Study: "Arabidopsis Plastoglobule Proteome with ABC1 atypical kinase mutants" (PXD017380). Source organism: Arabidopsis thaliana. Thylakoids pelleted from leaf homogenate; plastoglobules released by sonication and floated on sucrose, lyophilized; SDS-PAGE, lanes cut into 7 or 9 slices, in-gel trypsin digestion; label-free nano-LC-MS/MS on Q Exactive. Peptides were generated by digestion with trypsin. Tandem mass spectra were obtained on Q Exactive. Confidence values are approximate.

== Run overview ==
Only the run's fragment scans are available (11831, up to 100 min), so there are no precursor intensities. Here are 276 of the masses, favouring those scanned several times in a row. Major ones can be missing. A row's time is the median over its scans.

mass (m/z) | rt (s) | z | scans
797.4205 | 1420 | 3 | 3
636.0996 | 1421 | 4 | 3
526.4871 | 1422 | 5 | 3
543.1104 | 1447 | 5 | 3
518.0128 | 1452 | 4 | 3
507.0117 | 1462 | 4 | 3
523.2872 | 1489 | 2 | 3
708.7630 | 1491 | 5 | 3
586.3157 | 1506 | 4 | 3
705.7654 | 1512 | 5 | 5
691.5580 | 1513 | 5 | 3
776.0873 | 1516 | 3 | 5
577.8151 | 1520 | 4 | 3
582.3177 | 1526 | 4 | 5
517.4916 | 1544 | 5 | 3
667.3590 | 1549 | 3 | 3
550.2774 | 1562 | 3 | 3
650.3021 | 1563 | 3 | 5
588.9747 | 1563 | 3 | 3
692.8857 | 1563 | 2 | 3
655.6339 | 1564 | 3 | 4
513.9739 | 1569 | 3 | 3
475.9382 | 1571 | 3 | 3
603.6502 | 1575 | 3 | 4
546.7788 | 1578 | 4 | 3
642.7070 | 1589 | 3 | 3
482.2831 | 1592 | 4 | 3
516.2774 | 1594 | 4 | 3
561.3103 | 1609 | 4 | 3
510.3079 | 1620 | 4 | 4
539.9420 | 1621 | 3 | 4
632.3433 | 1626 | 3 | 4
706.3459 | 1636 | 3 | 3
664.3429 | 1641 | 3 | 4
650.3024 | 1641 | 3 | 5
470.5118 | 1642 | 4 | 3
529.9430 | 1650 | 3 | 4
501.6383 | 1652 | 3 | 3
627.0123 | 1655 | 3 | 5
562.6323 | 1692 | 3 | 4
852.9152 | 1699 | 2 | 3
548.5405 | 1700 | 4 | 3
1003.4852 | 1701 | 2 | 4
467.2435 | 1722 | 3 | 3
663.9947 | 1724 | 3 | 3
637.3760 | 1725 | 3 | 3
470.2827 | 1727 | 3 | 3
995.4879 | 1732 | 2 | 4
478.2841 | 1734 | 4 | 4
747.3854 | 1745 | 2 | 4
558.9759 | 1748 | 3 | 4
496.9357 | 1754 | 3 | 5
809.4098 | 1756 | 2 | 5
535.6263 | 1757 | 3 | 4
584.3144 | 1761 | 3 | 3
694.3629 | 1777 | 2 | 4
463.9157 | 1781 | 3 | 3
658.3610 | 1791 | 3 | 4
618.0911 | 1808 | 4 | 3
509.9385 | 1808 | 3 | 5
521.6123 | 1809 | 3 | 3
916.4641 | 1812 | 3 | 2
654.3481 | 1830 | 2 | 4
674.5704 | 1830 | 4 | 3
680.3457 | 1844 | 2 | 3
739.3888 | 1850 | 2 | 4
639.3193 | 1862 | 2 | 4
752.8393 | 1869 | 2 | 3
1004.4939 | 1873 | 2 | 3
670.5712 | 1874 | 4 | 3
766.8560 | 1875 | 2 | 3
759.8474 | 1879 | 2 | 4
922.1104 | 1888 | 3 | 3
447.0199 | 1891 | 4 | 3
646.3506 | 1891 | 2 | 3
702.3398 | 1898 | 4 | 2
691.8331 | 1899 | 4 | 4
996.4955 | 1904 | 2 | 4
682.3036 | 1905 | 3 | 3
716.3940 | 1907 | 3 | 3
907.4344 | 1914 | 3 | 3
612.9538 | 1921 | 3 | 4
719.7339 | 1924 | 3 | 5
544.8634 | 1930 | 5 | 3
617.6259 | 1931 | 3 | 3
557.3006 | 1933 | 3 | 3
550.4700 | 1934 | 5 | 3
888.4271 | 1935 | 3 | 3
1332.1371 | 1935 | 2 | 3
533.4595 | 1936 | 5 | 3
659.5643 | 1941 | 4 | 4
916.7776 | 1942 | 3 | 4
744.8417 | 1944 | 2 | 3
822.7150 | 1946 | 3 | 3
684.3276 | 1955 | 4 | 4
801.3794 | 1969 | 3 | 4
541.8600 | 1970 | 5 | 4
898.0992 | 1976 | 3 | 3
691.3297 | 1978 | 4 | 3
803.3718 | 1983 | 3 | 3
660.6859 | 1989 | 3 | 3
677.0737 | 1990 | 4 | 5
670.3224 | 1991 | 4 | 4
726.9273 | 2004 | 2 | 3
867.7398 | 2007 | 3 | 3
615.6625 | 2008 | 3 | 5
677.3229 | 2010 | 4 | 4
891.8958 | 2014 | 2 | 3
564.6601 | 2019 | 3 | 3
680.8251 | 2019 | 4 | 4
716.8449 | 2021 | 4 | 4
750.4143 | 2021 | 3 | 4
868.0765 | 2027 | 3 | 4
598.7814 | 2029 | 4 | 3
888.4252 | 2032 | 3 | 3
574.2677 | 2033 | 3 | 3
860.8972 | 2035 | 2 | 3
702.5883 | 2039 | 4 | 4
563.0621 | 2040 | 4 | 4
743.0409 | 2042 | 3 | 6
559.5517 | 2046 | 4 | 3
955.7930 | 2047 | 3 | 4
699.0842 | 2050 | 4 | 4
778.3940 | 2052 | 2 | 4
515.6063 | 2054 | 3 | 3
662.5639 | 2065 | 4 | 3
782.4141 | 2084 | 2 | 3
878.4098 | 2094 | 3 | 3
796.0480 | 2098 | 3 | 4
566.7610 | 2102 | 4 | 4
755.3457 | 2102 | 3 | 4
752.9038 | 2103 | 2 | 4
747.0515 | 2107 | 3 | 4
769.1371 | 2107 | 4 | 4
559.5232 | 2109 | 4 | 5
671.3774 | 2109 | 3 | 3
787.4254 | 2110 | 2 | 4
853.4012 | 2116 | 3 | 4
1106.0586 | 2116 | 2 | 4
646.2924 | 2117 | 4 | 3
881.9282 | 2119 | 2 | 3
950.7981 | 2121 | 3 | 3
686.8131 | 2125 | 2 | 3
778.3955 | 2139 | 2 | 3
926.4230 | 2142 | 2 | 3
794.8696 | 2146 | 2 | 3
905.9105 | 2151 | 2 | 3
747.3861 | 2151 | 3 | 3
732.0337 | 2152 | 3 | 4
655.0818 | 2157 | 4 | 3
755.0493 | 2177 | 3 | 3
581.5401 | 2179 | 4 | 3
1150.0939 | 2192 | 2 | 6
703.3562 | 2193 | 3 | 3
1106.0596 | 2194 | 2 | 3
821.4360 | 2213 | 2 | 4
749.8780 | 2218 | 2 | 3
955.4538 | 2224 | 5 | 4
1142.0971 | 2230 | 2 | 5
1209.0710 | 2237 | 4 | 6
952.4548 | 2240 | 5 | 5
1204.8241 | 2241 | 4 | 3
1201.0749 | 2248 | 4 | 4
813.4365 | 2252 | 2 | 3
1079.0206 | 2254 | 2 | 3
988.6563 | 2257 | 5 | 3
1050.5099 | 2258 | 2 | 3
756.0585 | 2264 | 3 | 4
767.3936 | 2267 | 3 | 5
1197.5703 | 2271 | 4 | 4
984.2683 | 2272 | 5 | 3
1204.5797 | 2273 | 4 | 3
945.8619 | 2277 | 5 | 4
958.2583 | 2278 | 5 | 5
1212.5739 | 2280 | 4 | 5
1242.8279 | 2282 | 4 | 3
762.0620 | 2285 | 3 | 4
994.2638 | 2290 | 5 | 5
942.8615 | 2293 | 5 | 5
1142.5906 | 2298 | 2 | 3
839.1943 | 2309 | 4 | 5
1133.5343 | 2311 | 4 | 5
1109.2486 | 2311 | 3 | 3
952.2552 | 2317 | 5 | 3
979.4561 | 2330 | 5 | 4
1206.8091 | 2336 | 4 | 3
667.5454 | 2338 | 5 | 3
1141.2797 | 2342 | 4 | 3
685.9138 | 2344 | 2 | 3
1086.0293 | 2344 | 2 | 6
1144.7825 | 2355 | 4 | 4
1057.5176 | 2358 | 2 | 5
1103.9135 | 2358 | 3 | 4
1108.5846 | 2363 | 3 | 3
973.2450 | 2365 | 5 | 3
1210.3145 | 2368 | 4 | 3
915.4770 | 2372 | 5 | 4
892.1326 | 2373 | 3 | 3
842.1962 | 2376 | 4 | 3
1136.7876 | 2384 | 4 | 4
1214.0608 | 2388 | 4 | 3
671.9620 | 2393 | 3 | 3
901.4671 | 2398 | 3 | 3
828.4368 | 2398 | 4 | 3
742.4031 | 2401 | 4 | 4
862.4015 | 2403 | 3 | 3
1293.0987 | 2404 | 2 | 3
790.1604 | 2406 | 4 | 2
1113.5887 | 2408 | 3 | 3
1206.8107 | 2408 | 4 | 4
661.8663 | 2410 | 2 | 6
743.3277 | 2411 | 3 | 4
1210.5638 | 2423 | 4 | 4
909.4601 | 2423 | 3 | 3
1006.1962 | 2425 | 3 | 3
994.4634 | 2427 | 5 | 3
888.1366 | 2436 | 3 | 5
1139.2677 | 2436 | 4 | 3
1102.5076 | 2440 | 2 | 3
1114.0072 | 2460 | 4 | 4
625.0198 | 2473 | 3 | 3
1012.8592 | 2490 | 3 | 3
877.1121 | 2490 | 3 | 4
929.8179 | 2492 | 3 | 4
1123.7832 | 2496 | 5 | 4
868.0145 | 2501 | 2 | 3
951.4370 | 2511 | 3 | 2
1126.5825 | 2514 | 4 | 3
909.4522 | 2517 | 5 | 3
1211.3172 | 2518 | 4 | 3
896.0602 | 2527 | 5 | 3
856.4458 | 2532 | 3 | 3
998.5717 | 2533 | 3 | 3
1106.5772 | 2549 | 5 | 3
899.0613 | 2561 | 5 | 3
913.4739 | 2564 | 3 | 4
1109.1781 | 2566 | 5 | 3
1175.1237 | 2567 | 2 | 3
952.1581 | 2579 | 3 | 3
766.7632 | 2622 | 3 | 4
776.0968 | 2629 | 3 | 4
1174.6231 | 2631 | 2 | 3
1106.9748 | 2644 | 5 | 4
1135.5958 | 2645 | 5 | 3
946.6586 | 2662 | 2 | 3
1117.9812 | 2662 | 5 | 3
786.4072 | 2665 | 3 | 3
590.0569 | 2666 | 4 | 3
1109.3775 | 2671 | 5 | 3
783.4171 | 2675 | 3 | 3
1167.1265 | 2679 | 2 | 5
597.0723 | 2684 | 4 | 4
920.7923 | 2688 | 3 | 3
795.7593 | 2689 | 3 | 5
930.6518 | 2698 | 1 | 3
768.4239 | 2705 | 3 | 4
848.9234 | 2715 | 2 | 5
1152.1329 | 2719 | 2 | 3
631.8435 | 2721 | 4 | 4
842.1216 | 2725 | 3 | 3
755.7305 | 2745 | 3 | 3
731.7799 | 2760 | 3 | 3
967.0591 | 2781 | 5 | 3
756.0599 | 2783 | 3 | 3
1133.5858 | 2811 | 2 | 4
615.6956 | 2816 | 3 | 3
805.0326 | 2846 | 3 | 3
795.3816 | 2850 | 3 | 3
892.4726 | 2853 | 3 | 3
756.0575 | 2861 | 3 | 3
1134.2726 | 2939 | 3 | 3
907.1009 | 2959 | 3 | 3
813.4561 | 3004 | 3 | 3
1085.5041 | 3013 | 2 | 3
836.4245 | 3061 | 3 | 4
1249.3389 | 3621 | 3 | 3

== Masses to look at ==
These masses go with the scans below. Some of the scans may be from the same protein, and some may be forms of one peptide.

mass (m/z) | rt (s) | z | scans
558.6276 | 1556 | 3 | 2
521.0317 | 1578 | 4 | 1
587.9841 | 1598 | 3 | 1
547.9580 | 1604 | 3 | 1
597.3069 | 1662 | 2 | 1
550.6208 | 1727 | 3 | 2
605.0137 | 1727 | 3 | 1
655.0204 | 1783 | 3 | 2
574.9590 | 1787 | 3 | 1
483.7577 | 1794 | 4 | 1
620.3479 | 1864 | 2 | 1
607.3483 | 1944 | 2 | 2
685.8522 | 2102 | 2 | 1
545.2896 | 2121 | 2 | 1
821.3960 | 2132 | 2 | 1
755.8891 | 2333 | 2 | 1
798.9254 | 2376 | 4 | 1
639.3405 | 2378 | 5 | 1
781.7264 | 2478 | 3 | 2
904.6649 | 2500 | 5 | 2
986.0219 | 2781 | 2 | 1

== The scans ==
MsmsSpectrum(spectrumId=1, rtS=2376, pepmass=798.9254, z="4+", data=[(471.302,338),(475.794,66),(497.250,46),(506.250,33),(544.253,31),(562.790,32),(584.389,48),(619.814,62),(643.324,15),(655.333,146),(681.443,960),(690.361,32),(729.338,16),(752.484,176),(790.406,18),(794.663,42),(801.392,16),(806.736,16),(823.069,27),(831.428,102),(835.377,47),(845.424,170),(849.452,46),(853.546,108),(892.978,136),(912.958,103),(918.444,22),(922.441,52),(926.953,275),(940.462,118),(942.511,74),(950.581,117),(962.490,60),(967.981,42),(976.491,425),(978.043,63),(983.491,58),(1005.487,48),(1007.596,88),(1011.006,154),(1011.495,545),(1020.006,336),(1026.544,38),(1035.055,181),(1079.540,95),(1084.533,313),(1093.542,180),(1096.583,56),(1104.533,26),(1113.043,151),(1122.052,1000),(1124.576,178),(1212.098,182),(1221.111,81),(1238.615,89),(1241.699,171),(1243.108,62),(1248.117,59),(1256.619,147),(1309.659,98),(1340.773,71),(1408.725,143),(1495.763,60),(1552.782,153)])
Fragment matches:
471.302 y4
584.389 y5
681.443 y6
752.484 y7
950.581 y9
475.794 y9 2+
1007.596 y10
1241.699 y12
1340.773 y13
892.978 y17 2+
942.511 y18 2+
1035.055 y20 2+
690.361 b6
940.462 b8
1011.495 b9
506.250 b9 2+
1124.576 b10
562.790 b10 2+
1238.615 b11
619.814 b11 2+
1309.659 b12
655.333 b12 2+
1408.725 b13
1495.763 b14
1552.782 b15
845.424 b16 2+
926.953 b17 2+
976.491 b18 2+
1020.006 b19 2+
1093.542 b20 2+
1122.052 b21 2+
1221.111 b23 2+
1256.619 b24 2+
1026.544 y20-NH3 2+
922.441 b8-H2O
497.250 b9-H2O 2+
918.444 b17-NH3 2+
967.981 b18-NH3 2+
1011.006 b19-H2O 2+
1084.533 b20-H2O 2+
1113.043 b21-H2O 2+
1212.098 b23-H2O 2+
1248.117 b24-NH3 2+
983.491 a9
1096.583 a10
794.663 prec-NH3 4+
Peptide call: ASFRDIYSALNAVSGHYVSFGPTAPIPAKR
ID confidence: 99%

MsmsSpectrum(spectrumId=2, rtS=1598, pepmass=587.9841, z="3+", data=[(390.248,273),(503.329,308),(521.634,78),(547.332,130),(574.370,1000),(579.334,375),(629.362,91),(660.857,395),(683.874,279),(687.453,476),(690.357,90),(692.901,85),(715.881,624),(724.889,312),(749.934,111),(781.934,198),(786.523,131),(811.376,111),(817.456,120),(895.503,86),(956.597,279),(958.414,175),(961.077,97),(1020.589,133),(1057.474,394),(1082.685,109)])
Fragment matches:
390.248 y3
503.329 y4
574.370 y5
687.453 y6
786.523 y7
1020.589 y9
579.334 y10 2+
660.857 y11 2+
724.889 y12 2+
956.597 y9-CH4SO
547.332 y10-CH4SO 2+
715.881 y12-H2O 2+
811.376 b7-H2O
958.414 b8-H2O
1057.474 b9-H2O
Peptide call: EAIQYHSM[Oxidation]VLAISKR
ID confidence: 99%

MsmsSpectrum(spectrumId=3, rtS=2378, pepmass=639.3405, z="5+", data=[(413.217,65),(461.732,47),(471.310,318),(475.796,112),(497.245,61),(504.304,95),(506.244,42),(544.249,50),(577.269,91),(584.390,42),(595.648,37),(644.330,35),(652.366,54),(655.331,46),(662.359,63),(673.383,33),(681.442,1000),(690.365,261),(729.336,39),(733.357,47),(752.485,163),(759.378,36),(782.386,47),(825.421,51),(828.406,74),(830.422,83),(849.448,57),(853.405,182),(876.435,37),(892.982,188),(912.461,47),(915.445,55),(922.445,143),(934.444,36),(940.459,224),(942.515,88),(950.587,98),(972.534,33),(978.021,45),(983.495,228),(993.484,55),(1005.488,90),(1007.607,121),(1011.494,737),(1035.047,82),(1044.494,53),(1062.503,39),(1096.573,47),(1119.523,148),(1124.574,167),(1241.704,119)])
Same neutral mass as scan 1, at another charge and at about the same time. Recurring here: that scan's y7, y9, y9 2+, y10, y12, y17 2+, y18 2+ and y20 2+.
Fragment matches:
471.310 y4
584.390 y5
681.442 y6
752.485 y7
950.587 y9
475.796 y9 2+
1007.607 y10
504.304 y10 2+
1241.704 y12
849.448 y16 2+
892.982 y17 2+
595.648 y17 3+
942.515 y18 2+
978.021 y19 2+
652.366 y19 3+
1035.047 y20 2+
577.269 b5
690.365 b6
853.405 b7
940.459 b8
1011.494 b9
506.244 b9 2+
1124.574 b10
655.331 b12 2+
922.445 b8-H2O
461.732 b8-H2O 2+
993.484 b9-H2O
497.245 b9-H2O 2+
912.461 a8
983.495 a9
Peptide call: ASFRDIYSALNAVSGHYVSFGPTAPIPAKR
ID confidence: 99%

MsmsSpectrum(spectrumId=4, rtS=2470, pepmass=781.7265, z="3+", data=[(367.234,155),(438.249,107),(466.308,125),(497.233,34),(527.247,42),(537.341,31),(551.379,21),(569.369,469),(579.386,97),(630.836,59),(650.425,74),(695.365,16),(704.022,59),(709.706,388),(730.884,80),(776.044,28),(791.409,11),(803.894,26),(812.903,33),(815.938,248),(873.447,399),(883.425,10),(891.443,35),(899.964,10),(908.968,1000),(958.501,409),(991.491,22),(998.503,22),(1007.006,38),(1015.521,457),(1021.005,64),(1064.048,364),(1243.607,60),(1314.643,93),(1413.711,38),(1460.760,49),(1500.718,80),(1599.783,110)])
Fragment matches:
791.409 y7
991.491 y9
630.836 y11 2+
695.365 y12 2+
1460.760 y13
730.884 y13 2+
815.938 y15 2+
873.447 y16 2+
908.968 y17 2+
958.501 y18 2+
1015.521 y19 2+
1064.048 y20 2+
709.706 y20 3+
527.247 b5
883.425 b9
899.964 y17-H2O 2+
1007.006 y19-NH3 2+
776.044 prec-NH3 3+
Peptide call: TDPNVADAVAELREASNSWVAK
ID confidence: 99%

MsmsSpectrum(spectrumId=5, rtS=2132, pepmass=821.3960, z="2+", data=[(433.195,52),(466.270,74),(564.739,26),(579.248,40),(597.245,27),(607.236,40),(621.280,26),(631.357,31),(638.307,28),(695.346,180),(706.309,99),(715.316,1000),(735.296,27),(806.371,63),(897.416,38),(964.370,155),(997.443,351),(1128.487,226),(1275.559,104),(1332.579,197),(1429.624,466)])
Fragment matches:
466.270 y4
638.307 y6
695.346 y7
997.443 y9
1128.487 y10
564.739 y10 2+
1275.559 y11
1332.579 y12
1429.624 y13
715.316 y13 2+
621.280 y6-NH3
806.371 y8-NH3
706.309 y13-H2O 2+
433.195 internal-PGFM
607.236 internal-PGFMC[Propionamide]
735.296 internal-PGFMC[Propionamide]Q
Peptide call: VIPGFMC[Propionamide]QGGDFTAK
ID confidence: 75%

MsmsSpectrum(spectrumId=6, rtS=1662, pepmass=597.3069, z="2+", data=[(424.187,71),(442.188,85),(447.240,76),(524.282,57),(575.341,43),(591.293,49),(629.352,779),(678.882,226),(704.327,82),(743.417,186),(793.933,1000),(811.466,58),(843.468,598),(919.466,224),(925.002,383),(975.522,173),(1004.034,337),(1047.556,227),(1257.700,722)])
Fragment matches: -
Peptide call: no peptide assigned

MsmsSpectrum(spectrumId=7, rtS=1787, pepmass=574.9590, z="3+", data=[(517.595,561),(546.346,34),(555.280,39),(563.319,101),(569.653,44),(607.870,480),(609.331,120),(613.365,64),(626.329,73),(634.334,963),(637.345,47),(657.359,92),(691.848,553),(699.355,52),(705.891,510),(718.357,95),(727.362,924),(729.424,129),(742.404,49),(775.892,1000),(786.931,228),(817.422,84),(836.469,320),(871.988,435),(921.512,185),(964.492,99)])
Fragment matches:
817.422 y7
964.492 y8
634.334 y10 2+
691.848 y11 2+
727.362 y12 2+
775.892 y13 2+
517.595 y13 3+
718.357 y12-H2O 2+
Peptide call: TAPADFRFPTTNQTR
ID confidence: 90%

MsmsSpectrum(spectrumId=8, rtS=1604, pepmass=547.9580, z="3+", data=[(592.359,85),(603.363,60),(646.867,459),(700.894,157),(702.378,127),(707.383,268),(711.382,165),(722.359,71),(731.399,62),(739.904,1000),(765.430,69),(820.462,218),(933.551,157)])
Fragment matches:
592.359 y5
707.383 y6
820.462 y7
933.551 y8
603.363 y11 2+
646.867 y12 2+
711.382 y13 2+
739.904 y14 2+
702.378 y13-H2O 2+
731.399 y14-NH3 2+
Peptide call: YGESGSKLIDMSVKK
ID confidence: 99%

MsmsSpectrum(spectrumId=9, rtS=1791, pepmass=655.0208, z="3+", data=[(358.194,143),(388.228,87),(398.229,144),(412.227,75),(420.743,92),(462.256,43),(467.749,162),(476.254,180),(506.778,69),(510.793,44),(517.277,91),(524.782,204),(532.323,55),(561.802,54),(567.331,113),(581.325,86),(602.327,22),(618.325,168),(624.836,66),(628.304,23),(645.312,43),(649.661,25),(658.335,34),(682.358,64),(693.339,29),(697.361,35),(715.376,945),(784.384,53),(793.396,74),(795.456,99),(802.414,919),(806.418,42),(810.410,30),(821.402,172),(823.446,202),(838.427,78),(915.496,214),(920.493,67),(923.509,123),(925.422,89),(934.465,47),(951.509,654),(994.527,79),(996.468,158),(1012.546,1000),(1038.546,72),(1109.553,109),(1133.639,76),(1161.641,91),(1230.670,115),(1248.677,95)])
Fragment matches: -
Peptide call: unidentified

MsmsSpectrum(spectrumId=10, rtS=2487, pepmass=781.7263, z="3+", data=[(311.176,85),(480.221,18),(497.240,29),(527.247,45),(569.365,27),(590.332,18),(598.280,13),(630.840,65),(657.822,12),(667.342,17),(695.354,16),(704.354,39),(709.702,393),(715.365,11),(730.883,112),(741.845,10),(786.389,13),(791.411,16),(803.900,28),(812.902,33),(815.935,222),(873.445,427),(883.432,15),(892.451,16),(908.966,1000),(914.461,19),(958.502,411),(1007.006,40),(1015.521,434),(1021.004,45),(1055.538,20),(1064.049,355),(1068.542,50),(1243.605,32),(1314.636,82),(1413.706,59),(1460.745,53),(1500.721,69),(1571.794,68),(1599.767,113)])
The same precursor as scan 4 and at about the same time. The peaks in common include that scan's y13 2+, y15 2+, y16 2+, y17 2+, y18 2+, y19 2+, y20 2+ and y20 3+.
Fragment matches:
590.332 y5
791.411 y7
630.840 y11 2+
695.354 y12 2+
1460.745 y13
730.883 y13 2+
815.935 y15 2+
873.445 y16 2+
908.966 y17 2+
958.502 y18 2+
1015.521 y19 2+
1064.049 y20 2+
709.702 y20 3+
527.247 b5
598.280 b6
1007.006 y19-NH3 2+
1055.538 y20-NH3 2+
497.240 internal-PNVAD
Peptide call: TDPNVADAVAELREASNSWVAK
ID confidence: 99%

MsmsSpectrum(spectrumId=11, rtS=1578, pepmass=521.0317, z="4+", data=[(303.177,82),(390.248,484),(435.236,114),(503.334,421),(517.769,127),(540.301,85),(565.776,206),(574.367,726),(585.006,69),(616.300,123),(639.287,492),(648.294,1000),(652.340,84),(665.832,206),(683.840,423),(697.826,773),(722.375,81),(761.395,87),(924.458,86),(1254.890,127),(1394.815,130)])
Against scan 2, this peptide measures about 319.17 Da heavier. Shared peaks include scan 2's y3, y4 and y5.
Fragment matches:
390.248 y3
503.334 y4
574.367 y5
761.395 b6
924.458 b7
648.294 b10 2+
697.826 b11 2+
652.340 y11-NH3 2+
616.300 b5-NH3
565.776 b9-H2O 2+
639.287 b10-H2O 2+
Peptide call: YREAIQYHSM[Oxidation]VLAISKR
ID confidence: 90%

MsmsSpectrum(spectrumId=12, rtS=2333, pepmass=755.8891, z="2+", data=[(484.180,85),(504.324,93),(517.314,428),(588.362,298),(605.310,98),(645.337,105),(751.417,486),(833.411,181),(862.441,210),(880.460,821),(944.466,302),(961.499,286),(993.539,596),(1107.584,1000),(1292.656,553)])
Fragment matches:
517.314 y4
751.417 y6
880.460 y7
993.539 y8
1107.584 y9
1292.656 y11
862.441 y7-H2O
Peptide call: AFGQNLEYAWLAK
ID confidence: 99%

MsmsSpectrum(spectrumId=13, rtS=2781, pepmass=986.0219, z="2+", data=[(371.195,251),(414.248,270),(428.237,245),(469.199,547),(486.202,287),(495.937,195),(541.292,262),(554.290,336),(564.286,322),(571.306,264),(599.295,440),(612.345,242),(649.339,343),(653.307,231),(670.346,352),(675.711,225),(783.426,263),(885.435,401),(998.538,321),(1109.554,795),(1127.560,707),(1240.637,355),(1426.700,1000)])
Fragment matches:
371.195 b3
599.295 b5
670.346 b6
885.435 b8
1127.560 b10
1240.637 b11
1426.700 b13
469.199 b4-NH3
653.307 b6-NH3
1109.554 b10-H2O
571.306 a5
Peptide call: QLEDIASQLELGEIQLAT
ID confidence: 90%

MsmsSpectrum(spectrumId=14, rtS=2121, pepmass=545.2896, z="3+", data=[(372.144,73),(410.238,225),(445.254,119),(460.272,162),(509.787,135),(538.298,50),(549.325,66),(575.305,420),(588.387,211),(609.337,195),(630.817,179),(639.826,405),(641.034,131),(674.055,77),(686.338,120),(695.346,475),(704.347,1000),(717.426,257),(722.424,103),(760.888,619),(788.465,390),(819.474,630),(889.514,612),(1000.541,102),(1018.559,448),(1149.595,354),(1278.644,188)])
Fragment matches:
588.387 y5
717.426 y6
788.465 y7
889.514 y8
1018.559 y9
509.787 y9 2+
1149.595 y10
575.305 y10 2+
1278.644 y11
639.826 y11 2+
704.347 y12 2+
760.888 y13 2+
1000.541 y9-H2O
630.817 y11-H2O 2+
695.346 y12-H2O 2+
Peptide call: ILEEMETAEKALTR
ID confidence: 99%

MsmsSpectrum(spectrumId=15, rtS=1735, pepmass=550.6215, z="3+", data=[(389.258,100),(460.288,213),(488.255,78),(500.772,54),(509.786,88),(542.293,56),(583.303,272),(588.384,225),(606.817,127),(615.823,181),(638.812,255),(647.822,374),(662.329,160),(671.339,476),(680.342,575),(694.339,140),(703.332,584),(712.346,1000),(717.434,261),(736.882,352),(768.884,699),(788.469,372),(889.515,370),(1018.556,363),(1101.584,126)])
Relative to scan 14, this peptide measures about 16.00 Da heavier. The peaks in common include scan 14's y5, y6, y7, y8, y9 and y9 2+. Shifted by that mass, divided by the ion's charge: that scan's y10 2+ to 583.303, y11 2+ to 647.822, y12 2+ to 712.346, y13 2+ to 768.884.
Fragment matches:
389.258 y3
460.288 y4
588.384 y5
717.434 y6
788.469 y7
889.515 y8
1018.556 y9
509.786 y9 2+
583.303 y10 2+
647.822 y11 2+
712.346 y12 2+
768.884 y13 2+
500.772 y9-H2O 2+
615.823 y11-CH4SO 2+
638.812 y11-H2O 2+
680.342 y12-CH4SO 2+
703.332 y12-H2O 2+
Peptide call: ILEEM[Oxidation]ETAEKALTR
ID confidence: 99%

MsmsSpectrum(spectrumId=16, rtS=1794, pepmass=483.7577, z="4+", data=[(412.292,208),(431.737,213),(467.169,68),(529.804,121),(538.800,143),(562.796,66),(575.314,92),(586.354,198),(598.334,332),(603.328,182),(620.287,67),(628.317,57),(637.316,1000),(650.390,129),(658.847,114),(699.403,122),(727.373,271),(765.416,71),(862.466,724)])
Fragment matches:
637.316 y5
765.416 y6
862.466 y7
431.737 y7 2+
538.800 y9 2+
603.328 y10 2+
598.334 b5
727.373 b6
620.287 y5-NH3
529.804 y9-H2O 2+
658.847 y11-H2O 2+
Peptide call: VRNDLEETLPKPYMAR
ID confidence: 90%

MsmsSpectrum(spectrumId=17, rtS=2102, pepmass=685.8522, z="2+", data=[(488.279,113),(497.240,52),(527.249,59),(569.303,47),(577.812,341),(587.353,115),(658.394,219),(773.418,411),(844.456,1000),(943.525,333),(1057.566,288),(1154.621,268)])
Against scan 10, the neutral mass is about 972.47 Da lighter. Recurring here: that scan's b5. Moved by the same mass, divided by the ion's charge: scan 10's y13 to 488.279 (y4 here), y20 2+ to 577.812 (y11 2+ here).
Fragment matches:
488.279 y4
587.353 y5
658.394 y6
773.418 y7
844.456 y8
943.525 y9
1057.566 y10
1154.621 y11
577.812 y11 2+
527.249 b5
569.303 y11-NH3 2+
497.240 internal-PNVAD
Peptide call: TDPNVADAVAELR
ID confidence: 99%

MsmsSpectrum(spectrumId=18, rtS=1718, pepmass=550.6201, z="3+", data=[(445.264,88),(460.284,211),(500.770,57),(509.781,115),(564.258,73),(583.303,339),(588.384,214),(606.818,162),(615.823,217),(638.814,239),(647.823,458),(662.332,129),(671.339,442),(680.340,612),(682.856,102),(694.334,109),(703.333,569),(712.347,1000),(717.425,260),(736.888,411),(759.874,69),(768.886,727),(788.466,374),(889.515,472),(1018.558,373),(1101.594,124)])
The same precursor as scan 15 and at about the same time. Recurring here: that scan's y7, y8, y9, y9 2+, y10 2+, y11 2+, y12 2+ and y13 2+.
Fragment matches:
460.284 y4
588.384 y5
717.425 y6
788.466 y7
889.515 y8
445.264 y8 2+
1018.558 y9
509.781 y9 2+
583.303 y10 2+
647.823 y11 2+
712.347 y12 2+
768.886 y13 2+
500.770 y9-H2O 2+
1101.594 y10-CH4SO
615.823 y11-CH4SO 2+
638.814 y11-H2O 2+
680.340 y12-CH4SO 2+
703.333 y12-H2O 2+
736.888 y13-CH4SO 2+
759.874 y13-H2O 2+
Peptide call: ILEEM[Oxidation]ETAEKALTR
ID confidence: 99%

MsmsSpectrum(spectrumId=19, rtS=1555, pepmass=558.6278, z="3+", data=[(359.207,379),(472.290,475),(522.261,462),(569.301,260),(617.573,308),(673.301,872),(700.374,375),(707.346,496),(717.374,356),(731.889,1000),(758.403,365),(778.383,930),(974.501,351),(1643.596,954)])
Fragment matches:
359.207 y3
522.261 y4
707.346 y6
778.383 y7
974.501 y9
758.403 y14 2+
700.374 b7
Peptide call: ASNEGKLPVAGQYSPR
ID confidence: 90%

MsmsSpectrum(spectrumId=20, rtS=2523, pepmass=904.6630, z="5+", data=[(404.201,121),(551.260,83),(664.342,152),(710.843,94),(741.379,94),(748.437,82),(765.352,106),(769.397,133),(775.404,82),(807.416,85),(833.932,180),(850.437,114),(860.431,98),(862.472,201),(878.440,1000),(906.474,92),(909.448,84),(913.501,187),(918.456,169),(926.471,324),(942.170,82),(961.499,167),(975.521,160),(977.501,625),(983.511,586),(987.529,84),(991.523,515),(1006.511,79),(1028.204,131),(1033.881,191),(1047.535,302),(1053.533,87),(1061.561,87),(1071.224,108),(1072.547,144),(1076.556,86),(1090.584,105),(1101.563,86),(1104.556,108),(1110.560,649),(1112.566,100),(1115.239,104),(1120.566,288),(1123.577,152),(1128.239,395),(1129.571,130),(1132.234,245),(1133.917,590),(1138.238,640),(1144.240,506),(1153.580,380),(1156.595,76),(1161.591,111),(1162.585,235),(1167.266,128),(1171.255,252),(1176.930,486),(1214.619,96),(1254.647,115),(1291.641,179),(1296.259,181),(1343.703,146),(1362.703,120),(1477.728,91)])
Fragment matches:
748.437 y6
862.472 y7
977.501 y8
1090.584 y9
1362.703 y12
942.170 y25 3+
1033.881 y27 3+
1133.917 y30 3+
1176.930 y31 3+
1214.619 y32 3+
551.260 b5
664.342 b6
878.440 b8
991.523 b9
1120.566 b10
1291.641 b12
710.843 b13 2+
1153.580 b21 2+
769.397 b21 3+
913.501 y8-CH4SO
909.448 y16-NH3 2+
1254.647 y22-H2O 2+
860.431 b8-H2O
Peptide call: LGEHNIDVLEGNEQFINAAKIIT[Formyl]HPNFNGNTLDNDIM[Oxidation]LIK
ID confidence: 20%
Also possible: LGEHNIDVLEGNEQFINAAK[Formyl]IITHPNFNGNTLDNDIM[Oxidation]LIK [10%]

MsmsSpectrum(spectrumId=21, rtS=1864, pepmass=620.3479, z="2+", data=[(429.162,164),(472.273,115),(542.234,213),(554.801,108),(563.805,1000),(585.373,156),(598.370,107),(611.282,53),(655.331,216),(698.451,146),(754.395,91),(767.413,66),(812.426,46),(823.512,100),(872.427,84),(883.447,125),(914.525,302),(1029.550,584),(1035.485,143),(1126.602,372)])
Fragment matches:
472.273 y4
698.451 y6
914.525 y8
1029.550 y9
1126.602 y10
563.805 y10 2+
655.331 b6
554.801 y10-H2O 2+
429.162 internal-PDSE
Peptide call: IPDSEIIVEPK
ID confidence: 99%

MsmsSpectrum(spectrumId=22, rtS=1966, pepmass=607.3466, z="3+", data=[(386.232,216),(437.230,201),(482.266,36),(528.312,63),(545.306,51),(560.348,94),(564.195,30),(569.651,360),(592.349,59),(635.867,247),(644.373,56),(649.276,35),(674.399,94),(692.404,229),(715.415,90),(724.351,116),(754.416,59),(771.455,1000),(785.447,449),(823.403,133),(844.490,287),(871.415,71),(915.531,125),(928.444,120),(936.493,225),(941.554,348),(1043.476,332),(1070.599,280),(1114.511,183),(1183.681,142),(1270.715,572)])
Fragment matches:
560.348 y5
674.399 y6
771.455 y7
386.232 y7 2+
941.554 y9
1070.599 y10
1183.681 y11
592.349 y11 2+
1270.715 y12
635.867 y12 2+
692.404 y13 2+
785.447 y14 2+
569.651 y15 3+
437.230 b3
936.493 b8
754.416 y7-NH3
Peptide call: IHWISLEGLPNKGTVR
ID confidence: 99%

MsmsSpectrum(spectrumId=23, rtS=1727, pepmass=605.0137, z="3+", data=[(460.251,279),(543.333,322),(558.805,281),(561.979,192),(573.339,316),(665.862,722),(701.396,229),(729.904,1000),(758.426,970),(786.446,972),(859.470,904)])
Fragment matches:
460.251 y4
573.339 y5
701.396 y6
758.426 y7
859.470 y8
558.805 y10 2+
665.862 y12 2+
729.904 y13 2+
786.446 y14 2+
Peptide call: LQIKVDEKTGQIVDAR
ID confidence: 99%

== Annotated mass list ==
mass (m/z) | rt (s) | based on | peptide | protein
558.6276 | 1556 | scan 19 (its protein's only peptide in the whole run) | ASNEGKLPVAGQYSPR | PGD3 (rests on one peptide)
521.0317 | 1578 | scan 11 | YREAIQYHSM[Oxidation]VLAISKR | FLU
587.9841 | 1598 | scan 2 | EAIQYHSM[Oxidation]VLAISKR | FLU
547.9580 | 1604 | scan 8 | YGESGSKLIDMSVKK | ATPD
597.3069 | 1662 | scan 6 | unlabelled | -
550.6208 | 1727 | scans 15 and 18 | ILEEM[Oxidation]ETAEKALTR | PSB27-1
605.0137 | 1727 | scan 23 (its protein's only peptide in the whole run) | LQIKVDEKTGQIVDAR | ISU1 (rests on one peptide)
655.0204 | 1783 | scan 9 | unlabelled | -
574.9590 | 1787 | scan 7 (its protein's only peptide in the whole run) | TAPADFRFPTTNQTR | COX6B-1 (or a close relative) (rests on one peptide)
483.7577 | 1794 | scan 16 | VRNDLEETLPKPYMAR | PXG3
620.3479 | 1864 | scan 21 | IPDSEIIVEPK | FLU
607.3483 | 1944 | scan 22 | IHWISLEGLPNKGTVR | Coenzyme Q-binding protein COQ10 START domain-containing protein (A0A5S9XPB8)
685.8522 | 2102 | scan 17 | TDPNVADAVAELR | PSB27-1
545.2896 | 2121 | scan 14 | ILEEMETAEKALTR | PSB27-1
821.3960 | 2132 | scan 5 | VIPGFMC[Propionamide]QGGDFTAK (uncertain) | CYP18-4, if the peptide is right
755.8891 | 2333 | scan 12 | AFGQNLEYAWLAK | Coenzyme Q-binding protein COQ10 START domain-containing protein (A0A5S9XPB8)
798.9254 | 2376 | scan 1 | ASFRDIYSALNAVSGHYVSFGPTAPIPAKR | PSB27-1
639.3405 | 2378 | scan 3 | ASFRDIYSALNAVSGHYVSFGPTAPIPAKR | PSB27-1
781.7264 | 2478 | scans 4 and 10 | TDPNVADAVAELREASNSWVAK | PSB27-1
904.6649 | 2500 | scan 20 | LGEHNIDVLEGNEQFINAAKIIT[Formyl]HPNFNGNTLDNDIM[Oxidation]LIK (only a guess) | Trypsin (P00761) of Sus scrofa, a contaminant, if the peptide is right
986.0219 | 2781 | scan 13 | QLEDIASQLELGEIQLAT | ATPD

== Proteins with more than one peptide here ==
- Scans 1, 3, 4, 10, 14, 15, 17 and 18: 4 peptides of Photosystem II repair protein PSB27-H1, chloroplastic (PSB27-1, Q9LR64). These scans cover residues 94-115, 126-155 and 159-172 of its 174 residues.
- Scans 2, 11 and 21: 3 peptides of Protein FLUORESCENT IN BLUE LIGHT, chloroplastic (FLU, Q940U6). These scans cover residues 189-199 and 259-275 of its 316 residues.
- Scans 8 and 13: 2 peptides of ATP synthase subunit delta, chloroplastic (ATPD, Q9SSS9). These scans cover residues 202-234 of its 234 residues.
- Scans 12 and 22: 2 peptides of Coenzyme Q-binding protein COQ10 START domain-containing protein (At4g01883, A0A5S9XPB8). These scans cover residues 132-144 and 154-169 of its 224 residues.